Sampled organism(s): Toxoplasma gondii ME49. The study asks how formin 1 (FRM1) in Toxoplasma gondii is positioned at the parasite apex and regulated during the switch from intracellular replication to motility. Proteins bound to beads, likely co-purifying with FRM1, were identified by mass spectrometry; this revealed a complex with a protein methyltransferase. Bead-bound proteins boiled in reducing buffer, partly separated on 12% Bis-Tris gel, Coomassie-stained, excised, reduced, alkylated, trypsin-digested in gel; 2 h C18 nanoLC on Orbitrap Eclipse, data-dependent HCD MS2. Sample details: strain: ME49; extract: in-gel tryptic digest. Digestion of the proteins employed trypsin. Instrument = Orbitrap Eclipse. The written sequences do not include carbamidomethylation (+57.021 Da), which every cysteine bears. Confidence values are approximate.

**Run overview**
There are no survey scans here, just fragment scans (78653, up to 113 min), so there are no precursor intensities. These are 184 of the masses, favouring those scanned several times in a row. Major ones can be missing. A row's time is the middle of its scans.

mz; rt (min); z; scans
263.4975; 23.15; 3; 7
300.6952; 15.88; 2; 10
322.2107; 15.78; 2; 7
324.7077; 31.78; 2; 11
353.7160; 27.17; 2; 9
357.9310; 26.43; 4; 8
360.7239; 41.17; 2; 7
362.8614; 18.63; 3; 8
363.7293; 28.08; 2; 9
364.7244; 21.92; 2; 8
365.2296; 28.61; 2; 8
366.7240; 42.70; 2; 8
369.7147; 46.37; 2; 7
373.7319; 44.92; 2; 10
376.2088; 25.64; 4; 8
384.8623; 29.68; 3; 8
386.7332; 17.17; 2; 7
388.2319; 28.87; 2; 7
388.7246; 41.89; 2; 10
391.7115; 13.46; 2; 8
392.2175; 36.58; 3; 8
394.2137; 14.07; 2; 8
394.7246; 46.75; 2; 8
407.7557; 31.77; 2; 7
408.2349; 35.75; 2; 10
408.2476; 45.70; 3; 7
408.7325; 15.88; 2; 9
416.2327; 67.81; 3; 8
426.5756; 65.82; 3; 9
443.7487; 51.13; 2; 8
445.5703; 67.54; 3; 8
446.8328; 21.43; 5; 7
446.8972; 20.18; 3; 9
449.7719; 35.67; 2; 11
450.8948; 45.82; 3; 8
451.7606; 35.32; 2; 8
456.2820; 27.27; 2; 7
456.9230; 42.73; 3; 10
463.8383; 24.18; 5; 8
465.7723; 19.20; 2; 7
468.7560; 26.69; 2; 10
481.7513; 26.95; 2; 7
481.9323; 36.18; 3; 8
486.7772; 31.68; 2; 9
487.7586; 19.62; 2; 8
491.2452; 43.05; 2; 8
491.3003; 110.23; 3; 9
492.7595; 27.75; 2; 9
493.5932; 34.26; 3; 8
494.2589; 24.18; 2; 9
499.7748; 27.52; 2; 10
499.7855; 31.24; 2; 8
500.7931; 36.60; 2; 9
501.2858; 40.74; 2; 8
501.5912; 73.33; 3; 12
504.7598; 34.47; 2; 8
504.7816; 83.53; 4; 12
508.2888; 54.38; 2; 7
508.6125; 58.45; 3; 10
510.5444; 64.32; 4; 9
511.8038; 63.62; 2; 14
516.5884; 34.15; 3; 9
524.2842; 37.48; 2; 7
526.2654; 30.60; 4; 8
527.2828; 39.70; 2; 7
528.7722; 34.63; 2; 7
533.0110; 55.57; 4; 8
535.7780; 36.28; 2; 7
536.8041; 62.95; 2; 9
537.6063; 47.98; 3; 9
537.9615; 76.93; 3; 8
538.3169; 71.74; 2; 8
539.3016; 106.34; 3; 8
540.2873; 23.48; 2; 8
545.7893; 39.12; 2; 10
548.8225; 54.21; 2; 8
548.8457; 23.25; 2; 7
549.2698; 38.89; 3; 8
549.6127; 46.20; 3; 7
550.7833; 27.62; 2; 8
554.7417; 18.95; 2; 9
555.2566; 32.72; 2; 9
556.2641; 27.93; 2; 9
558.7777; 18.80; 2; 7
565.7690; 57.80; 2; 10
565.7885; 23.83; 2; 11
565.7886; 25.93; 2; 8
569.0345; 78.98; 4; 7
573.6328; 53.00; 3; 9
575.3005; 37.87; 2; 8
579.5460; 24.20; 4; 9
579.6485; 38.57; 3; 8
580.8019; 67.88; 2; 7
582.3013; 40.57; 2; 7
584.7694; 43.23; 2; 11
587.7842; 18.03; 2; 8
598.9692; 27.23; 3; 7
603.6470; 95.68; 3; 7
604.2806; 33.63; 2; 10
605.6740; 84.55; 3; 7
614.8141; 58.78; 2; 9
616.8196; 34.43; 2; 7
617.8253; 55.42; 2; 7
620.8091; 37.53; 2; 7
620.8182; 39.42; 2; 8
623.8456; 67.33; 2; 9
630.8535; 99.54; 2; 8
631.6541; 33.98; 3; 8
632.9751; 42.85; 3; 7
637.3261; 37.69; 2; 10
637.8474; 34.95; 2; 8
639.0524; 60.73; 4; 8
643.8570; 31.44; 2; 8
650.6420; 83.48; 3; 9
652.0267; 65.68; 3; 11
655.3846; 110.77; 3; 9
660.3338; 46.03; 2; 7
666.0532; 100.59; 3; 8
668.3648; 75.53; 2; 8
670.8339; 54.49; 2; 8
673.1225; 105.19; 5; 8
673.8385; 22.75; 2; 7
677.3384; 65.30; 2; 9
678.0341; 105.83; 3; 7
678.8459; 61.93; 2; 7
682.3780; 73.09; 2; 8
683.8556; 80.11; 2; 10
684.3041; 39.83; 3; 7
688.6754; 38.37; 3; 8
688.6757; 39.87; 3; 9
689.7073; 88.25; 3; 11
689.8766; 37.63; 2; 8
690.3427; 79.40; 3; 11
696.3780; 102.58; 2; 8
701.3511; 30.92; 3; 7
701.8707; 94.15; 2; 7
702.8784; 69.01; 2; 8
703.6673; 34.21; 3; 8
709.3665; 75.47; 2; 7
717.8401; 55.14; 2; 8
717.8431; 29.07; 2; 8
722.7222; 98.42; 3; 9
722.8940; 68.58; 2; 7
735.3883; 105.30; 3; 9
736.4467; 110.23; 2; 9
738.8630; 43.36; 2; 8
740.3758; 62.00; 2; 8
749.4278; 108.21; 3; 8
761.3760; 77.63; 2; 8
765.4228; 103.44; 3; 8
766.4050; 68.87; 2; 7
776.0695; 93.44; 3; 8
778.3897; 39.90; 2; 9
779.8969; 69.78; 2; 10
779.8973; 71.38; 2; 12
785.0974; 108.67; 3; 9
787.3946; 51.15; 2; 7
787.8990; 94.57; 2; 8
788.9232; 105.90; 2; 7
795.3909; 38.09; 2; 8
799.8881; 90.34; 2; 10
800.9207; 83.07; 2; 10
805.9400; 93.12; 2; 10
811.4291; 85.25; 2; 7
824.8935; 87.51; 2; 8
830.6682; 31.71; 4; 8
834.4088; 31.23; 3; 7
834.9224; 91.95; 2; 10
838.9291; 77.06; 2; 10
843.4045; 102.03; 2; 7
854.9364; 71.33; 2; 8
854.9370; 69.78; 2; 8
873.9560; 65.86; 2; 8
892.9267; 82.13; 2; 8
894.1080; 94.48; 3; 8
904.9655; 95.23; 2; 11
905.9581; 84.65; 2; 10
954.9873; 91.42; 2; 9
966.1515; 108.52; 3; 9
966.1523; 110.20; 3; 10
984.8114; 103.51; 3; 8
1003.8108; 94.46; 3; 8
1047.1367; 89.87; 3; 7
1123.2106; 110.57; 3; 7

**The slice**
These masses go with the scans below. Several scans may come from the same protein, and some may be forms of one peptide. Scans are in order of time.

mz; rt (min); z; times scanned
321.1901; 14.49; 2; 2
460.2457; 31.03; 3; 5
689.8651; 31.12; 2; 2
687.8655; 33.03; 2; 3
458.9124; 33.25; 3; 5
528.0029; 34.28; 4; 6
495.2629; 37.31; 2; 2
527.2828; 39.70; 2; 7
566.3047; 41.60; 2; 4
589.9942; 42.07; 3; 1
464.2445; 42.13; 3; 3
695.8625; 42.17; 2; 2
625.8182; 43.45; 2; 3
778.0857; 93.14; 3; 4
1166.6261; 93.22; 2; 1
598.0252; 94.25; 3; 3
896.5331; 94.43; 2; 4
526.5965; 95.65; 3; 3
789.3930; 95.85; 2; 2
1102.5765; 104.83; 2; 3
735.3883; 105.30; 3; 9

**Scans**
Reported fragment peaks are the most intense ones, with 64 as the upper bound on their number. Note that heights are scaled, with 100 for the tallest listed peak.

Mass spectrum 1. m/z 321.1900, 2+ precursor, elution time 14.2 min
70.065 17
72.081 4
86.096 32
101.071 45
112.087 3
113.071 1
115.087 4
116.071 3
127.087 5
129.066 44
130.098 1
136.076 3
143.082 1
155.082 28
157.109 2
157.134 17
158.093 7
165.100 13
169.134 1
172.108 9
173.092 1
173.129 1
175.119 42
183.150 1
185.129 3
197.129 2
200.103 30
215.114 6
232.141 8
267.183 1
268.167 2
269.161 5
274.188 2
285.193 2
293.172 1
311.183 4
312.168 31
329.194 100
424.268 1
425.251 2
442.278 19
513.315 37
Ranked matches: {"GAALPGR": "99%"}
From: Uncharacterized protein (TGME49_308860, A0A125YYN9)
Annotated peaks:
P immonium 70.065
L/I immonium 86.096
a2 101.071
R-NH3 immonium 112.087
internal AA-CO 115.087
internal PG-CO 127.087
b2 129.066
internal AA 143.082
internal PG 155.082
y1-H2O 157.109
internal AL-CO 157.134
y1-NH3 158.093
a3 172.108
y1 175.119
internal AL 185.129
b3 200.103
y2-NH3 215.114
y2 232.141
internal LPG 268.167
y3-H2O 311.183
y3-NH3 312.168
y3 329.194
y4-H2O 424.268
y4-NH3 425.251
y4 442.278
y5 513.315

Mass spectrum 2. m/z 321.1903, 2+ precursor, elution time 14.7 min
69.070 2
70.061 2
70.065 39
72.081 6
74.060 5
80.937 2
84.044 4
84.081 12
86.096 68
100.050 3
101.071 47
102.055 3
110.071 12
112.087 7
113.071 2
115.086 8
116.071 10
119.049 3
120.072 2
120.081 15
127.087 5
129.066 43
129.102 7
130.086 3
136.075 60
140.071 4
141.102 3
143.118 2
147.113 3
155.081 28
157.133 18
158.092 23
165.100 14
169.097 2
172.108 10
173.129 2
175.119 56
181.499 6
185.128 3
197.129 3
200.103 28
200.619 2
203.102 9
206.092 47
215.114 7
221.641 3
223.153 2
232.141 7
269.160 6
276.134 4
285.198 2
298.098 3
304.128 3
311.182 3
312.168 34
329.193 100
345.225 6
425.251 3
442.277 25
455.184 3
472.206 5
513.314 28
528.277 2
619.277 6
The same precursor as scan 1 and at about the same time. Recurring here: that scan's b2, b3, y1, y2, y3, y4 and y5.
Ranked matches: {"GAALPGR": "98%"}
From: Uncharacterized protein (TGME49_308860, A0A125YYN9)
Annotated peaks:
P immonium 70.065
L/I immonium 86.096
a2 101.071
R-NH3 immonium 112.087
internal PG-CO 127.087
b2 129.066
internal PG 155.081
internal AL-CO 157.133
y1-NH3 158.092
a3 172.108
y1 175.119
internal AL 185.128
b3 200.103
y2-NH3 215.114
y4++ 221.641
y2 232.141
y3-H2O 311.182
y3-NH3 312.168
y3 329.193
y4-NH3 425.251
y4 442.277
y5 513.314

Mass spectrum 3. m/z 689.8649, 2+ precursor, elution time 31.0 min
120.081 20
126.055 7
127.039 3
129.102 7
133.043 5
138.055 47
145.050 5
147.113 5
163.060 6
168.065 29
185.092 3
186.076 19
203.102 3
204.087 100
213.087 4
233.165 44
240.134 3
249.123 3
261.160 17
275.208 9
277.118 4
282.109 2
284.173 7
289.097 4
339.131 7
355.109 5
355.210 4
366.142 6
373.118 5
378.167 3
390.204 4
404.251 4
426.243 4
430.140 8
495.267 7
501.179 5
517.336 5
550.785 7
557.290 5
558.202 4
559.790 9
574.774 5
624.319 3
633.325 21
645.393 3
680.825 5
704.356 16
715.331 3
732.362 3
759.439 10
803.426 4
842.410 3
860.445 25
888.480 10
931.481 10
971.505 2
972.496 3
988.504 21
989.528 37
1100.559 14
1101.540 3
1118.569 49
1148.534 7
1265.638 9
Ranked matches: {"LFETENQLEKK": "99%"}
From: Uncharacterized protein (TGME49_308860, A0A125YYN9)
Annotated peaks:
F immonium 120.081
y1-H2O 129.102
y1 147.113
a2 233.165
internal FE-CO 249.123
b2 261.160
y2 275.208
internal FE 277.118
internal FET 378.167
b3 390.204
y3 404.251
y8++ 495.267
y4 517.336
y9-H2O++ 550.785
y9++ 559.790
y10-H2O++ 624.319
y10++ 633.325
y5 645.393
y6 759.439
y7 888.480
y8-NH3 972.496
y8 989.528
y9-H2O 1100.559
y9-NH3 1101.540
y9 1118.569
y10 1265.638
Probable second peptide in the scan: ETCGAGVFMAAHK/2 at m/z 689.82, with y2 284.173, y3 355.210, y4 426.243, y5 557.290, y6 704.356, y7 803.426, y8 860.445, y9 931.481, y10 988.504, y11 1148.534

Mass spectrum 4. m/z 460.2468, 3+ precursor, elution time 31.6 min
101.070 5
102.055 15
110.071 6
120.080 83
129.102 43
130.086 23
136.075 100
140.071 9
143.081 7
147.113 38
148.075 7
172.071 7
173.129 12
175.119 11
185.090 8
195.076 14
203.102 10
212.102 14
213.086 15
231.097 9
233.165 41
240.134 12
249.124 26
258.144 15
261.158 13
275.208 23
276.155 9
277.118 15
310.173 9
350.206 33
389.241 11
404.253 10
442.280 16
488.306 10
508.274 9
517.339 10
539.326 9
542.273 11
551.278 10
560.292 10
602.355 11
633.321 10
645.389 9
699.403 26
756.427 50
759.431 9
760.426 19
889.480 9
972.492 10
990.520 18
Same neutral mass as scan 3, at another charge. The peaks in common include scan 3's b2, y1, y2, y3, y4, y5, y6 and y10++.
Ranked matches: {"LFETENQLEKK": "99%"}
From: Uncharacterized protein (TGME49_308860, A0A125YYN9)
Annotated peaks:
Q immonium 101.070
E immonium 102.055
F immonium 120.080
y1-H2O 129.102
y1-NH3 130.086
y1 147.113
a2 233.165
b2 261.158
y2 275.208
y3 404.253
y4 517.339
y9-NH3++ 551.278
y10++ 633.321
y5 645.389
y6 759.431
y8-NH3 972.492
Probable second peptide in the scan: YGPNVLEK/2 at m/z 460.25, with y2 276.155, y3 389.241, y4 488.306, y6 699.403, y7 756.427

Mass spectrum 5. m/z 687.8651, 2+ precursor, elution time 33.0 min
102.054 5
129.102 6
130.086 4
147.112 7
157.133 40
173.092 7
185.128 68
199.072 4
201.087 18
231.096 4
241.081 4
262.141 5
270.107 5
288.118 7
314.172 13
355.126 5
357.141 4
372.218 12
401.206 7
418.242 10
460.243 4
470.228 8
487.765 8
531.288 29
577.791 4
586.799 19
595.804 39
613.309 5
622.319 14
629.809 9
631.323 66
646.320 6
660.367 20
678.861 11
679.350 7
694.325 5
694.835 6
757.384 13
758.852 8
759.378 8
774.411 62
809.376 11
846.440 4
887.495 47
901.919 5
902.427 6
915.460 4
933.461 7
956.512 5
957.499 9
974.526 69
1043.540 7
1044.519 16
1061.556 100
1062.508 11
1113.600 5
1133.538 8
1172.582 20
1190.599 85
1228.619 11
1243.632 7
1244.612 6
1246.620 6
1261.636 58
Ranked matches: {"IAESSLNELRDK": "99%"}
From: Uncharacterized protein (TGME49_308860, A0A125YYN9)
Annotated peaks:
E immonium 102.054
y1-H2O 129.102
y1-NH3 130.086
y1 147.112
a2 157.133
internal AE-CO 173.092
b2 185.128
internal AE 201.087
y2 262.141
internal AES-H2O 270.107
internal AES 288.118
b3 314.172
b4 401.206
y3 418.242
b5-H2O 470.228
y8++ 487.765
y9++ 531.288
y10-H2O++ 586.799
y10++ 595.804
y11-H2O++ 622.319
y11++ 631.323
y5 660.367
precursor-H2O++ 678.861
precursor-NH3++ 679.350
y6-NH3 757.384
y6 774.411
y7 887.495
y8-H2O 956.512
b9 957.499
y8 974.526
y9-H2O 1043.540
y9-NH3 1044.519
y9 1061.556
b10 1113.600
y10-H2O 1172.582
y10 1190.599
b11 1228.619
y11-H2O 1243.632
y11-NH3 1244.612
y11 1261.636

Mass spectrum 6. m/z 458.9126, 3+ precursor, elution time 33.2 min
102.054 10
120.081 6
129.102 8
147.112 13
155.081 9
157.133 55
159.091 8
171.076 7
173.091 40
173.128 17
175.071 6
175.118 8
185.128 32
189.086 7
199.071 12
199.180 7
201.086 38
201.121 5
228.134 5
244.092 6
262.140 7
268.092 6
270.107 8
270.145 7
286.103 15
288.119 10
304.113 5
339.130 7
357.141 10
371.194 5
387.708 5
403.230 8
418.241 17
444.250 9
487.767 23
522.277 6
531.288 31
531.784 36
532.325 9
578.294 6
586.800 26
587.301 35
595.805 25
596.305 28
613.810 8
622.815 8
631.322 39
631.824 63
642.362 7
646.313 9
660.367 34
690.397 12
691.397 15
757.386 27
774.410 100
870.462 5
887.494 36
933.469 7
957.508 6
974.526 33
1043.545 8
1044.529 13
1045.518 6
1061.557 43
The same neutral mass as scan 5, in a different charge state and at about the same time. Shared peaks include that scan's y6, y7, y8, y8++, y9, y9++, y10++ and y11++.
Ranked matches: {"IAESSLNELRDK": "99%"}
From: Uncharacterized protein (TGME49_308860, A0A125YYN9)
Annotated peaks:
E immonium 102.054
y1-H2O 129.102
y1 147.112
a2 157.133
internal AE-CO 173.091
internal SS 175.071
b2 185.128
internal AE 201.086
internal LN 228.134
internal NE 244.092
y2 262.140
internal AES-H2O 270.107
internal ESS-H2O 286.103
internal AES 288.119
internal ESS 304.113
y6++ 387.708
y3 418.241
y7++ 444.250
y8++ 487.767
y9-H2O++ 522.277
y9++ 531.288
y10-H2O++ 586.800
y10-H2O++ M+1 587.301
y10++ 595.805
y10++ M+1 596.305
y11-NH3++ 622.815
y11++ 631.322
y5-H2O 642.362
y5 660.367
y6-NH3 757.386
y6 774.410
y7-NH3 870.462
y7 887.494
y8 974.526
y9-H2O 1043.545
y9-NH3 1044.529
y9 1061.557

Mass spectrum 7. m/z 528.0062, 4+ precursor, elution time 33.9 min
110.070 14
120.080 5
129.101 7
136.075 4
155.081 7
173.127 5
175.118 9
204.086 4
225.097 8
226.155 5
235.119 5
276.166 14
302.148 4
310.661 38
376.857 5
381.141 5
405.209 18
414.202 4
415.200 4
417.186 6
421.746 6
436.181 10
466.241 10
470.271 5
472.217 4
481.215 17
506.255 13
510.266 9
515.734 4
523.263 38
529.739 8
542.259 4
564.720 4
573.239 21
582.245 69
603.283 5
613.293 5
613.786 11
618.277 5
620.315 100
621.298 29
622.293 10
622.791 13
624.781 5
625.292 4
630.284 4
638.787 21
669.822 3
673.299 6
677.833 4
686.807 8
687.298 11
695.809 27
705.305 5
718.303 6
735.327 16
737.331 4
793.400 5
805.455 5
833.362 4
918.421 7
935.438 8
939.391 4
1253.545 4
Ranked matches: {"HSAANHSQQSDLNVPGFSGR": "90%"}
From: Uncharacterized protein (TGME49_308860, A0A125YYN9)
Annotated peaks:
H immonium 110.070
F immonium 120.080
internal PG 155.081
y1 175.118
b2 225.097
y3-NH3 302.148
y6++ 310.661
b8++ 417.186
y4 466.241
b5 481.215
y5 523.263
b11-H2O++ 573.239
b11++ 582.245
y6-NH3 603.283
b6 618.277
y6 620.315
b12++ 638.787
b13-H2O++ 686.807
b7-H2O 687.298
b13++ 695.809
b7 705.305
b8 833.362

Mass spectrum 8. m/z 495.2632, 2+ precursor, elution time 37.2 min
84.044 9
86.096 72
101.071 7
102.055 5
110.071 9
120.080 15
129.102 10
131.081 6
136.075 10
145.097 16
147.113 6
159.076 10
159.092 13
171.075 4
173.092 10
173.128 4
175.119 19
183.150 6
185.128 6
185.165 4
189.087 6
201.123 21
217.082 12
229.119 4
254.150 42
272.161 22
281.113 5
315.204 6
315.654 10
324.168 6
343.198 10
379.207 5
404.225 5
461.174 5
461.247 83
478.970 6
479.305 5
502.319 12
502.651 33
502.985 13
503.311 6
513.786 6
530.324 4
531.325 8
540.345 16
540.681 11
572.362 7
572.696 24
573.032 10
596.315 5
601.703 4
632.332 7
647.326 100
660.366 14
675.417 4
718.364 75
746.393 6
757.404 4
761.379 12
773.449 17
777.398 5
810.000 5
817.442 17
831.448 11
Ranked matches: {"ASLAWGAASR": "99%"}
From: Uncharacterized protein (TGME49_308860, A0A125YYN9)
Annotated peaks:
L/I immonium 86.096
a2 131.081
b2 159.076
W immonium 159.092
internal SL-CO 173.128
y1 175.119
internal LA 185.128
internal SL 201.123
b3-H2O 254.150
b3 272.161
a4 315.204
y6-NH3++ 315.654
y6++ 324.168
b4 343.198
y4 404.225
y5 461.247
y6 647.326
y7 718.364
y8 831.448

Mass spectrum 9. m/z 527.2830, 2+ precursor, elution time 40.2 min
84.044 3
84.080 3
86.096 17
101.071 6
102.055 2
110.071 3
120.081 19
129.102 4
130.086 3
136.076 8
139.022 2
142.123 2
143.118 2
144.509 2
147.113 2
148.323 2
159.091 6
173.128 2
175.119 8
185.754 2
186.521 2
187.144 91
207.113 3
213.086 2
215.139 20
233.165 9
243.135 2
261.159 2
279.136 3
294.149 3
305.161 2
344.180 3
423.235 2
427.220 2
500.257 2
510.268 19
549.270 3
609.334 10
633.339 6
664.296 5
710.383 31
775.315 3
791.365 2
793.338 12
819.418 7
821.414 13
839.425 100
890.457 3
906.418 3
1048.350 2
Ranked matches: {"TIETVSTFR": "99%"}
From: Uncharacterized protein (TGME49_308860, A0A125YYN9)
Annotated peaks:
E-H2O immonium 84.044
L/I immonium 86.096
E immonium 102.055
F immonium 120.081
y1 175.119
a2 187.144
b2 215.139
internal IE 243.135
y2-NH3 305.161
b3 344.180
y3 423.235
b4-H2O 427.220
y4 510.268
y5 609.334
y6 710.383
y7-H2O 821.414
y7 839.425

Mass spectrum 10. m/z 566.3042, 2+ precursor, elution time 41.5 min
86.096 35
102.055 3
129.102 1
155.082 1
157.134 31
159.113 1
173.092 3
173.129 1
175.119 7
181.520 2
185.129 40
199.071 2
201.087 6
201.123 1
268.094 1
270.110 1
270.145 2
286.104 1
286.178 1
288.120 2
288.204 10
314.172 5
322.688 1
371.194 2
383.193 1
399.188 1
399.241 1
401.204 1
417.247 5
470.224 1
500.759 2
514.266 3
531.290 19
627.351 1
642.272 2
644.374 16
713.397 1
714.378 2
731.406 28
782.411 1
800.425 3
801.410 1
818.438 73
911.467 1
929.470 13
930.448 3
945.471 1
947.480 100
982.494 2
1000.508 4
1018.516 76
Compared with scan 5, the neutral mass is about 243.12 Da lighter. Shared peaks include scan 5's b2, b3 and b4. Shifted by that mass: that scan's y3 to 175.119 (y1 here), y5 to 417.247 (y3 here), y6 to 531.290 (y4 here), y7 to 644.374 (y5 here), y8 to 731.406 (y6 here).
Ranked matches: {"IAESSLNELR": "99%"}
From: Uncharacterized protein (TGME49_308860, A0A125YYN9)
Annotated peaks:
L/I immonium 86.096
E immonium 102.055
a2 157.134
internal AE-CO 173.092
internal SL-CO 173.129
y1 175.119
b2 185.129
internal AE 201.087
internal SL 201.123
internal AES-H2O 270.110
a3 286.178
internal AES 288.120
y2 288.204
b3 314.172
y5++ 322.688
b4-H2O 383.193
b4 401.204
y3 417.247
b5-H2O 470.224
y9-H2O++ 500.759
y4-NH3 514.266
y4 531.290
y5-NH3 627.351
y5 644.374
y6-H2O 713.397
y6-NH3 714.378
y6 731.406
y7-H2O 800.425
y7-NH3 801.410
y7 818.438
y8-H2O 929.470
y8-NH3 930.448
y8 947.480
y9-H2O 1000.508
y9 1018.516

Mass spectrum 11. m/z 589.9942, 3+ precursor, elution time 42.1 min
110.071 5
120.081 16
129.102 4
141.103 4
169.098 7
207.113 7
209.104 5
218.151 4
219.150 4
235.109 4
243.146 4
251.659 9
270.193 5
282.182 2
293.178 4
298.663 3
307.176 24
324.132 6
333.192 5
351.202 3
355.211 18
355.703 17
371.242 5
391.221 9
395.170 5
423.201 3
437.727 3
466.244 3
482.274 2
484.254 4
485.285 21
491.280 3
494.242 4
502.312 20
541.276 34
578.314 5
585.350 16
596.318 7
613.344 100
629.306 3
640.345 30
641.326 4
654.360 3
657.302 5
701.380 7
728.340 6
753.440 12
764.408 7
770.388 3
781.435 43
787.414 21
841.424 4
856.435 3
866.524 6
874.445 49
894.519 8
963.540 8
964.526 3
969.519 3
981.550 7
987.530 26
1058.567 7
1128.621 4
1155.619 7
Ranked matches: {"RLTNQPALSFVGEHAK": "90%"}
From: GTP-binding nuclear protein (TGME49_248340, A0A125YV46)
Annotated peaks:
H immonium 110.071
F immonium 120.081
y1-H2O 129.102
internal PA-CO 141.103
internal PA 169.098
internal SF-CO 207.113
internal HA 209.104
y2 218.151
internal SF 235.109
b4++ 243.146
b2 270.193
internal PAL 282.182
b5-NH3++ 298.663
b5++ 307.176
internal GEH 324.132
y3 355.211
b6++ 355.703
b3 371.242
b7++ 391.221
internal GEHA 395.170
internal VGEH 423.201
y8++ 437.727
y4-H2O 466.244
b9-H2O++ 482.274
y4 484.254
b4 485.285
b9++ 491.280
y5 541.276
y11++ 578.314
a5 585.350
b5-NH3 596.318
b5 613.344
y6 640.345
a7 753.440
b7-NH3 764.408
y7-NH3 770.388
b7 781.435
y7 787.414
y8-H2O 856.435
a8 866.524
y8 874.445
b8 894.519
b9-H2O 963.540
b9-NH3 964.526
y9-H2O 969.519
b9 981.550
y9 987.530
y10 1058.567
b10 1128.621
y11 1155.619

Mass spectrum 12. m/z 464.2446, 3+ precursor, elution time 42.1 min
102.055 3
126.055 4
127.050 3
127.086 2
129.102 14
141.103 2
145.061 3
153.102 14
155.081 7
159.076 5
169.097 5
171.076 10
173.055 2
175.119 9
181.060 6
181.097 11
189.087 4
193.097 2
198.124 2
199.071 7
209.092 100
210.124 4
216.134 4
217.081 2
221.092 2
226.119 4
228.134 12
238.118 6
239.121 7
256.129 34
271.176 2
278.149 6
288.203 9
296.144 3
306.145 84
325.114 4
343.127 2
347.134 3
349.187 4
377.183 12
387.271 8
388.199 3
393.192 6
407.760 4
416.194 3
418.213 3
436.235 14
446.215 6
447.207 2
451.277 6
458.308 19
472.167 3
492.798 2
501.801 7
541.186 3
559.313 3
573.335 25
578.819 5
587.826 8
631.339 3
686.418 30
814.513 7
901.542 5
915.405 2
Ranked matches: {"ESGDTSKLDAVLR": "99%"}
From: Uncharacterized protein (TGME49_308860, A0A125YYN9)
Annotated peaks:
a1 102.055
y1 175.119
a2 189.087
b2-H2O 199.071
b2 217.081
y2-NH3 271.176
y2 288.203
y3 387.271
y7++ 407.760
y8++ 451.277
y4 458.308
b5-H2O 472.167
y9-H2O++ 492.798
y9++ 501.801
y10++ 559.313
y5 573.335
y11-H2O++ 578.819
y11++ 587.826
y12++ 631.339
y6 686.418
y7 814.513
y8 901.542
b9-H2O 915.405

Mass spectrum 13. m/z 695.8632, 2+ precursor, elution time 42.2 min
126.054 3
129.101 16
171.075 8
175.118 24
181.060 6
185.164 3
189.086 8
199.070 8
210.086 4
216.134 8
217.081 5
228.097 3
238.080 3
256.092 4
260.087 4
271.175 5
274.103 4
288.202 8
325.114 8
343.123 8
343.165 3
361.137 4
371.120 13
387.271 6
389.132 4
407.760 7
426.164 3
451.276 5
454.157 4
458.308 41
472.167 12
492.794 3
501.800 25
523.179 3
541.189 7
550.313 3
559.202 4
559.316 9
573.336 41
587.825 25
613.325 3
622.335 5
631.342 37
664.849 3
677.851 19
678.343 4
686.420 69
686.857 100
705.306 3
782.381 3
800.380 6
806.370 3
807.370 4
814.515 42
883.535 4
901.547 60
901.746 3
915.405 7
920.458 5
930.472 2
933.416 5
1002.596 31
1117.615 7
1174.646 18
Same neutral mass as scan 12, in a different charge state and at about the same time. Recurring here: that scan's y7, y7++, y8, y8++, y9++, y10++, y11++ and y12++.
Ranked matches: {"ESGDTSKLDAVLR": "99%"}
From: Uncharacterized protein (TGME49_308860, A0A125YYN9)
Annotated peaks:
y1 175.118
a2 189.086
b2-H2O 199.070
internal SK 216.134
b2 217.081
b3-H2O 256.092
internal SGD 260.087
y2-NH3 271.175
b3 274.103
y2 288.202
a4 361.137
b4-H2O 371.120
y3 387.271
b4 389.132
y7++ 407.760
y8++ 451.276
y4 458.308
b5-H2O 472.167
y9-H2O++ 492.794
y9++ 501.800
y10-H2O++ 550.313
b6-H2O 559.202
y10++ 559.316
y5 573.336
y11++ 587.825
y12-H2O++ 622.335
y12++ 631.342
y6 686.420
precursor-H2O++ 686.857
b7 705.306
b8-H2O 800.380
y7 814.515
y8-H2O 883.535
y8 901.547
b9-H2O 915.405
b9 933.416
y9 1002.596
y10 1117.615
y11 1174.646

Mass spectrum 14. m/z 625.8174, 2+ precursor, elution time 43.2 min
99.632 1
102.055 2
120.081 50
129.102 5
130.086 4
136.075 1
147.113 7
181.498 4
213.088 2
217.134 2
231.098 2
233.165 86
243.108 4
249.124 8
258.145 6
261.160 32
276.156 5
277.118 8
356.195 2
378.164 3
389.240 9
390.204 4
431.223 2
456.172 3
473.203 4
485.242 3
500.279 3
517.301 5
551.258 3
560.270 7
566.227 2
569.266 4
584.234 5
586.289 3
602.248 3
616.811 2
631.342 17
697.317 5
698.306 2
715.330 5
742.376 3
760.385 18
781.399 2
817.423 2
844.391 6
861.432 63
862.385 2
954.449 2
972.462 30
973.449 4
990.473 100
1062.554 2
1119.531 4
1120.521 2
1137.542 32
Against scan 3, this peptide measures about 128.10 Da lighter. Shared peaks include that scan's b2, b3 and y1. Shifted by that mass: scan 3's y3 to 276.156 (y2 here), y4 to 389.240 (y3 here), y5 to 517.301 (y4 here), y6 to 631.342 (y5 here), y7 to 760.385 (y6 here).
Ranked matches: {"LFETENQLEK": "99%"}
From: Uncharacterized protein (TGME49_308860, A0A125YYN9)
Annotated peaks:
E immonium 102.055
F immonium 120.081
y1-H2O 129.102
y1-NH3 130.086
y1 147.113
internal ET-H2O 213.088
internal ET 231.098
a2 233.165
internal NQ 243.108
internal FE-CO 249.124
y2-H2O 258.145
b2 261.160
y2 276.156
internal FE 277.118
internal NQL 356.195
internal FET 378.164
y3 389.240
b3 390.204
y7++ 431.223
internal TENQ 473.203
y4-NH3 500.279
y4 517.301
y9-H2O++ 560.270
precursor-H2O++ 616.811
y5 631.342
y6-H2O 742.376
y6 760.385
b7-H2O 844.391
y7 861.432
b7 862.385
y8-H2O 972.462
y8-NH3 973.449
y8 990.473
y9-H2O 1119.531
y9-NH3 1120.521
y9 1137.542

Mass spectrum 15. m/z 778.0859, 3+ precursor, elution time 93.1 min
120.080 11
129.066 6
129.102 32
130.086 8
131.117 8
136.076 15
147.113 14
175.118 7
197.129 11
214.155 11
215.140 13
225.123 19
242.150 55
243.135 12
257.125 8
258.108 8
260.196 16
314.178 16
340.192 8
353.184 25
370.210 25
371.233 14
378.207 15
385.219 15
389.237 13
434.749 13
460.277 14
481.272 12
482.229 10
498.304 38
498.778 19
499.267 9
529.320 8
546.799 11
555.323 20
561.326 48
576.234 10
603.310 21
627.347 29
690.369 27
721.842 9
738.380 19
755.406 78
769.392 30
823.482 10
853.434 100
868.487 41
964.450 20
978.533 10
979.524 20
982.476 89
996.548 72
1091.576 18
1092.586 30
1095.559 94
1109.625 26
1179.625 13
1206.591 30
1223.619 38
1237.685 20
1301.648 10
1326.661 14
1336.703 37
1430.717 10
Ranked matches: {"KNAALEQLQLQLEYETAELK": "99%"}
From: Uncharacterized protein (TGME49_308860, A0A125YYN9)
Annotated peaks:
y1-H2O 129.102
y1-NH3 130.086
Y immonium 136.076
y1 147.113
internal QL-CO 214.155
internal LE-CO 215.140
internal LE-H2O 225.123
internal QL 242.150
internal LE 243.135
internal NAA 257.125
internal EQ 258.108
y2 260.196
internal QLQ 370.210
y3-H2O 371.233
b7++ 378.207
b4 385.219
y3 389.237
b8++ 434.749
y4 460.277
b5 498.304
b9++ 498.778
b10++ 555.323
y5 561.326
y10-H2O++ 603.310
b6 627.347
y6 690.369
b7-NH3 738.380
b7 755.406
y7 853.434
b8 868.487
b9-H2O 978.533
b9-NH3 979.524
y8 982.476
b9 996.548
y9 1095.559
b10 1109.625
y10-NH3 1206.591
y10 1223.619
b11 1237.685
y11 1336.703

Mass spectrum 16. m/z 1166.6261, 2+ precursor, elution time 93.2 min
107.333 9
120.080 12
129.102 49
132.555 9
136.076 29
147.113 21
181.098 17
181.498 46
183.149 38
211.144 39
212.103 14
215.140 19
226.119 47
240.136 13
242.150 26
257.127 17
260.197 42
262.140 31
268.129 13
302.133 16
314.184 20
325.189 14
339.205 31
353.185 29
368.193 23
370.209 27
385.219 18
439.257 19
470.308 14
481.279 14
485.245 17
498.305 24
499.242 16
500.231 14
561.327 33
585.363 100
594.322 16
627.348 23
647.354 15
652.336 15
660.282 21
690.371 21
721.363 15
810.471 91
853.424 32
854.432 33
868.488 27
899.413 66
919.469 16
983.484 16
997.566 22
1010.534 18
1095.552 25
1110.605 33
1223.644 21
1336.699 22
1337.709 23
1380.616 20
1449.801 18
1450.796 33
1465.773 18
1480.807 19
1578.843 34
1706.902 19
The same neutral mass as scan 15, in a different charge state and at about the same time. The peaks in common include scan 15's b8, y1, y2, y5, y6, y7, y9 and y11.
Ranked matches: {"KNAALEQLQLQLEYETAELK": "99%"}
From: Uncharacterized protein (TGME49_308860, A0A125YYN9)
Annotated peaks:
y1-H2O 129.102
Y immonium 136.076
y1 147.113
b2-NH3 226.119
internal NAA 257.127
y2 260.197
internal ETA 302.133
b3 314.184
b4-NH3 368.193
internal QLQ 370.209
b4 385.219
a5 470.308
b5-NH3 481.279
b5 498.305
y5 561.327
b6 627.348
y6 690.371
y7 853.424
y7 M+1 854.432
b8 868.488
y9 1095.552
y11 1336.699
y11 M+1 1337.709

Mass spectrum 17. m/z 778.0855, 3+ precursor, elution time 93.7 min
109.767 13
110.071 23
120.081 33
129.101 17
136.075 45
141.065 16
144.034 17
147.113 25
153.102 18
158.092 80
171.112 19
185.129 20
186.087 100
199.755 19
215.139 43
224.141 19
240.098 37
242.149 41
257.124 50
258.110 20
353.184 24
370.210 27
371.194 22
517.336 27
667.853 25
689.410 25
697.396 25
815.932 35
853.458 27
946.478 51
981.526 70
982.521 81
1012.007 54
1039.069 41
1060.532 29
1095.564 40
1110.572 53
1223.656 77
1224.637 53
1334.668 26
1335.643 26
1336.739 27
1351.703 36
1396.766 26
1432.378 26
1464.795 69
Ranked matches: {"NAALEQLQLQLEYETAELKK": "99%"}
From: Uncharacterized protein (TGME49_308860, A0A125YYN9)
Annotated peaks:
y1-H2O 129.101
Y immonium 136.075
y1 147.113
a2 158.092
internal AL 185.129
b2 186.087
b3-NH3 240.098
internal QL 242.149
b3 257.124
internal EQ 258.110
b4-NH3 353.184
b4 370.210
internal LEQ 371.194
y4 517.336
y11-NH3++ 667.853
y6 689.410
y14++ 853.458
b9 981.526
b9 M+1 982.521
y9 1110.572
y10 1223.656
y11-NH3 1334.668
b12 1351.703
y12 1464.795

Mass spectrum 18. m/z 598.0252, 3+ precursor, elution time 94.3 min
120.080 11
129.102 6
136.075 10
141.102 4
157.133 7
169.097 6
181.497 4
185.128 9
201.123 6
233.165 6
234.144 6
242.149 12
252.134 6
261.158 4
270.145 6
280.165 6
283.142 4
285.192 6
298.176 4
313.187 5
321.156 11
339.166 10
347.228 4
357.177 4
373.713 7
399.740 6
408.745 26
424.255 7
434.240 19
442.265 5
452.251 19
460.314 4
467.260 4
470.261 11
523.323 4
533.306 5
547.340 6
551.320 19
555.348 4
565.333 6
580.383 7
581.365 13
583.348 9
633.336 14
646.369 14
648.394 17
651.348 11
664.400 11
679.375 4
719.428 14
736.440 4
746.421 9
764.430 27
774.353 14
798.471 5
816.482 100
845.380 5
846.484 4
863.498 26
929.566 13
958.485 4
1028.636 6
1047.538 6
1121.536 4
Ranked matches: {"LAGAPGPSIVIPATSLLSK": "99%"}
From: Uncharacterized protein (TGME49_308860, A0A125YYN9)
Annotated peaks:
y1-H2O 129.102
internal AP-CO 141.102
a2 157.133
internal AP 169.097
b2 185.128
internal SI 201.123
y2 234.144
b3 242.149
internal PGP 252.134
internal PAT 270.145
internal PSI-H2O 280.165
internal GAPG 283.142
a4 285.192
internal PSI 298.176
b4 313.187
internal PGPS 339.166
y3 347.228
internal PATS 357.177
y8-H2O++ 399.740
y8++ 408.745
internal PGPSI 452.251
y4 460.314
b6 467.260
internal PATSL 470.261
y5 547.340
internal PGPSIV 551.320
internal PATSLL 583.348
b8-H2O 633.336
y6 648.394
b8 651.348
y7 719.428
a9 736.440
b9-H2O 746.421
b9 764.430
y8-H2O 798.471
y8 816.482
b10 863.498
y9 929.566
y10 1028.636

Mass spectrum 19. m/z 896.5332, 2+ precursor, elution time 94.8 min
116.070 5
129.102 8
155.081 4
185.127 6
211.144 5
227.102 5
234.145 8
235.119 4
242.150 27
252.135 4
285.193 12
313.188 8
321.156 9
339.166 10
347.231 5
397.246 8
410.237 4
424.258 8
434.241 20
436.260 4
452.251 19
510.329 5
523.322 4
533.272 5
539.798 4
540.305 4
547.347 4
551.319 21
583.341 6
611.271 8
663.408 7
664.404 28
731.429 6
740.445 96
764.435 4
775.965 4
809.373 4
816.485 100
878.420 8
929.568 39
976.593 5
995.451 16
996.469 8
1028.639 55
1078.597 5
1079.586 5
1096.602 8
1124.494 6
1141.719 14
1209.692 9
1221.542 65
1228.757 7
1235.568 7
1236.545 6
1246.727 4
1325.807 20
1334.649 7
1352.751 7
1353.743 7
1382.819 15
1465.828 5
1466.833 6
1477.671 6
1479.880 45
Same neutral mass as scan 18, at another charge and at about the same time. Recurring here: that scan's b4, b9, y2, y3, y5, y8, y9 and y10.
Ranked matches: {"LAGAPGPSIVIPATSLLSK": "99%"}
From: Uncharacterized protein (TGME49_308860, A0A125YYN9)
Annotated peaks:
y1-H2O 129.102
internal PG 155.081
b2 185.127
internal IP 211.144
y2 234.145
b3 242.150
internal PGP 252.135
a4 285.193
b4 313.188
internal PGPS 339.166
y3 347.231
internal PSIV 397.246
b5 410.237
internal PGPSI 452.251
internal PSIVI 510.329
y5 547.347
internal PGPSIV 551.319
y13++ 663.408
y15++ 740.445
b9 764.435
y16++ 775.965
y8 816.485
y9 929.568
b11 976.593
y10 1028.639
y11 1141.719
y12 1228.757
y13 1325.807
y14 1382.819
y15 1479.880

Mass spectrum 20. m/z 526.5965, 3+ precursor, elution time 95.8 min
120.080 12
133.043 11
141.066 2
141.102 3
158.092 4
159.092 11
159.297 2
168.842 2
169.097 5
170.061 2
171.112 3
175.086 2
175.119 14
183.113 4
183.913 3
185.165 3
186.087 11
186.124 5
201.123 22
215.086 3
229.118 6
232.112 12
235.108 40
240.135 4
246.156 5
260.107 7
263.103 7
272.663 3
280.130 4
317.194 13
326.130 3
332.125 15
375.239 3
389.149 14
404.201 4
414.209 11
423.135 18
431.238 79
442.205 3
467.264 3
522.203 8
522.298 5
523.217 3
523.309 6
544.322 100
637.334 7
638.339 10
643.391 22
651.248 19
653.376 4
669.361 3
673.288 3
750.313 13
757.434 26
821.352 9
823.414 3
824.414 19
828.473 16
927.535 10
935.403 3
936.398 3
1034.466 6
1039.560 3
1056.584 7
Ranked matches: {"DFCVEVANVLNAAR": "99%"}
From: Uncharacterized protein (TGME49_308860, A0A125YYN9)
Annotated peaks:
F immonium 120.080
C(cam) immonium 133.043
y1-NH3 158.092
internal VA 171.112
y1 175.119
internal AN 186.087
internal VE-CO 201.123
internal VE 229.118
internal CV-CO 232.112
a2 235.108
y2 246.156
internal CV 260.107
b2 263.103
y5++ 272.663
y3 317.194
internal CVE 389.149
y4-NH3 414.209
b3 423.135
y4 431.238
b4 522.203
y5 544.322
y6 643.391
b5 651.248
b6 750.313
y7 757.434
b7 821.352
y8 828.473
y9 927.535
b8 935.403
b8 M+1 936.398
b9 1034.466
y10-NH3 1039.560
y10 1056.584

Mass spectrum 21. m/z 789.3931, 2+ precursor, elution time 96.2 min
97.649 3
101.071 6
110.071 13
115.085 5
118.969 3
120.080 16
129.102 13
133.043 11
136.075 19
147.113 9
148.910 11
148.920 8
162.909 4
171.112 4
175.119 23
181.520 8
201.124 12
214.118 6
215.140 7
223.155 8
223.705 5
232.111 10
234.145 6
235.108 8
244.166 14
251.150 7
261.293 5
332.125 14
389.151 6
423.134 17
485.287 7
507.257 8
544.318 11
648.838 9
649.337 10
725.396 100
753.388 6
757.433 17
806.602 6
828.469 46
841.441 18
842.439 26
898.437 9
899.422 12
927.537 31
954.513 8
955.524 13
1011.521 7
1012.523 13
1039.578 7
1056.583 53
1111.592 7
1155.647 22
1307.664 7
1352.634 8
Same neutral mass as scan 20, in a different charge state and at about the same time. The peaks in common include scan 20's b3, y1, y5, y7, y8, y9 and y10.
Ranked matches: {"DFCVEVANVLNAAR": "99%"}
From: Uncharacterized protein (TGME49_308860, A0A125YYN9)
Annotated peaks:
F immonium 120.080
C(cam) immonium 133.043
y1 175.119
a2 235.108
internal CVE 389.151
b3 423.134
y5 544.318
y12-H2O++ 649.337
y7 757.433
y8 828.469
y9 927.537
y10 1056.583
y11 1155.647

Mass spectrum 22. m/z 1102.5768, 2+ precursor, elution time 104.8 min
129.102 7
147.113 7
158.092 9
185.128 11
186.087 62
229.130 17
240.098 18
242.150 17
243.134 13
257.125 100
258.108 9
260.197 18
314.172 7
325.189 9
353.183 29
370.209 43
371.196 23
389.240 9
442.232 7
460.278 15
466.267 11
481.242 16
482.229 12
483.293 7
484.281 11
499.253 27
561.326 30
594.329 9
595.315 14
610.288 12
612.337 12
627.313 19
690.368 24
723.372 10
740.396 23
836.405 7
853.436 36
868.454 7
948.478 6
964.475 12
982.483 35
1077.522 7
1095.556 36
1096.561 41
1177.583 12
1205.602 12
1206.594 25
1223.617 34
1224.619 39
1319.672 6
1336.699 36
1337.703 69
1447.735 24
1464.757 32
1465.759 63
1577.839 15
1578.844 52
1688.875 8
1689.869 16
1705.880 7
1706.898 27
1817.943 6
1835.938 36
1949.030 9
Relative to scan 17, this peptide measures about 128.10 Da lighter. Shared peaks include scan 17's b2, b3, b4 and y1. Moved by the same mass: that scan's y4 to 389.240 (y3 here), y6 to 561.326 (y5 here), y9 to 982.483 (y8 here), y10 to 1095.556 (y9 here), y12 to 1336.699 (y11 here).
Ranked matches: {"NAALEQLQLQLEYETAELK": "99%"}
From: Uncharacterized protein (TGME49_308860, A0A125YYN9)
Annotated peaks:
y1-H2O 129.102
y1 147.113
a2 158.092
internal AL 185.128
b2 186.087
a3 229.130
b3-NH3 240.098
internal QL 242.150
internal LE 243.134
b3 257.125
internal EQ 258.108
y2 260.197
internal ALE 314.172
b4-NH3 353.183
b4 370.209
y3 389.240
internal ALEQ 442.232
y4 460.278
b5-H2O 481.242
b5-NH3 482.229
internal QLQL 483.293
b5 499.253
y5 561.326
b6-NH3 610.288
b6 627.313
y6 690.368
b7-NH3 723.372
b7 740.396
y7-NH3 836.405
y7 853.436
b8 868.454
y8 982.483
y9 1095.556
y9 M+1 1096.561
y10-H2O 1205.602
y10-NH3 1206.594
y10 1223.617
y10 M+1 1224.619
y11-NH3 1319.672
y11 1336.699
y12-NH3 1447.735
y12 1464.757
y13 1577.839
y14-NH3 1688.875
y14-NH3 M+1 1689.869

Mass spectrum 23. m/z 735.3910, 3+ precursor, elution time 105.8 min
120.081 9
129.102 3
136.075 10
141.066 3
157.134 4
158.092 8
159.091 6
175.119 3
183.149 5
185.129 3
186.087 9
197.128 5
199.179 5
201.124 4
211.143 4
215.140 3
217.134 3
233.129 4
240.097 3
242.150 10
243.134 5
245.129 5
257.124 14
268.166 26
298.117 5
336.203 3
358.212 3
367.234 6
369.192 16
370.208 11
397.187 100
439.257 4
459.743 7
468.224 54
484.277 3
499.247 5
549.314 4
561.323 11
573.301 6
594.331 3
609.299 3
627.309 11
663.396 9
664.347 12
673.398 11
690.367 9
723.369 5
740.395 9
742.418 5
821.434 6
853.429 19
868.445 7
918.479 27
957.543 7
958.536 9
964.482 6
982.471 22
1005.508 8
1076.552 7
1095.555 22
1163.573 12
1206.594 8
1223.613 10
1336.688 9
Same neutral mass as scan 22, at another charge. The peaks in common include scan 22's b8, y5, y6, y7, y8, y9, y10 and y11.
Ranked matches: {"NAALEQLQLQLEYETAELK": "90%"}
From: Uncharacterized protein (TGME49_308860, A0A125YYN9)
Annotated peaks:
y1-H2O 129.102
Y immonium 136.075
a2 158.092
b2 186.087
b3-NH3 240.097
b3 257.124
b4 370.208
internal LEQL 484.277
b5 499.247
y5 561.323
b6-H2O 609.299
b6 627.309
y6 690.367
b7-NH3 723.369
b7 740.395
y7 853.429
b8 868.445
y8 982.471
y9 1095.555
y10-NH3 1206.594
y10 1223.613
y11 1336.688
Probable second peptide in the scan: VSPFLPSSLLSASPSNAFQVR/3 at m/z 735.40, with y1 175.119, y4 549.314, y8 918.479, y9 1005.508, y10 1076.552, y11 1163.573

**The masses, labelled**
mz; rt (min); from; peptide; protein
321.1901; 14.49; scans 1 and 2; GAALPGR; Uncharacterized protein (A0A125YYN9)
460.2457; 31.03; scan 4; LFETENQLEKK; Uncharacterized protein (A0A125YYN9)
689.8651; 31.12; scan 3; LFETENQLEKK; Uncharacterized protein (A0A125YYN9)
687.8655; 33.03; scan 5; IAESSLNELRDK; Uncharacterized protein (A0A125YYN9)
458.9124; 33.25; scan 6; IAESSLNELRDK; Uncharacterized protein (A0A125YYN9)
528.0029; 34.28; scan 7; HSAANHSQQSDLNVPGFSGR; Uncharacterized protein (A0A125YYN9)
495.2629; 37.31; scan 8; ASLAWGAASR; Uncharacterized protein (A0A125YYN9)
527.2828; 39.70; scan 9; TIETVSTFR; Uncharacterized protein (A0A125YYN9)
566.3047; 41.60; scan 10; IAESSLNELR; Uncharacterized protein (A0A125YYN9)
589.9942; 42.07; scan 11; RLTNQPALSFVGEHAK; GTP-binding nuclear protein (A0A125YV46)
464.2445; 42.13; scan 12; ESGDTSKLDAVLR; Uncharacterized protein (A0A125YYN9)
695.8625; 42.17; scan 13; ESGDTSKLDAVLR; Uncharacterized protein (A0A125YYN9)
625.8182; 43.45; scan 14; LFETENQLEK; Uncharacterized protein (A0A125YYN9)
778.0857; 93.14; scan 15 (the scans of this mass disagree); KNAALEQLQLQLEYETAELK; Uncharacterized protein (A0A125YYN9)
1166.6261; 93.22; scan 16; KNAALEQLQLQLEYETAELK; Uncharacterized protein (A0A125YYN9)
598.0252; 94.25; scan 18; LAGAPGPSIVIPATSLLSK; Uncharacterized protein (A0A125YYN9)
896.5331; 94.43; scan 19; LAGAPGPSIVIPATSLLSK; Uncharacterized protein (A0A125YYN9)
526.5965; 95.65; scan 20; DFCVEVANVLNAAR; Uncharacterized protein (A0A125YYN9)
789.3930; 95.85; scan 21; DFCVEVANVLNAAR; Uncharacterized protein (A0A125YYN9)
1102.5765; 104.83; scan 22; NAALEQLQLQLEYETAELK; Uncharacterized protein (A0A125YYN9)
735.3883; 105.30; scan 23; NAALEQLQLQLEYETAELK; Uncharacterized protein (A0A125YYN9)

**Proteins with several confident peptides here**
- Scans 1, 2, 3, 4, 5, 6, 7, 8, 9, 10, 12, 13, 14, 15, 16, 17, 18, 19, 20, 21, 22 and 23: 14 peptides of Uncharacterized protein (TGME49_308860, A0A125YYN9). These scans cover residues 188-224, 294-324, 335-346 and 350-404 of its 654 residues.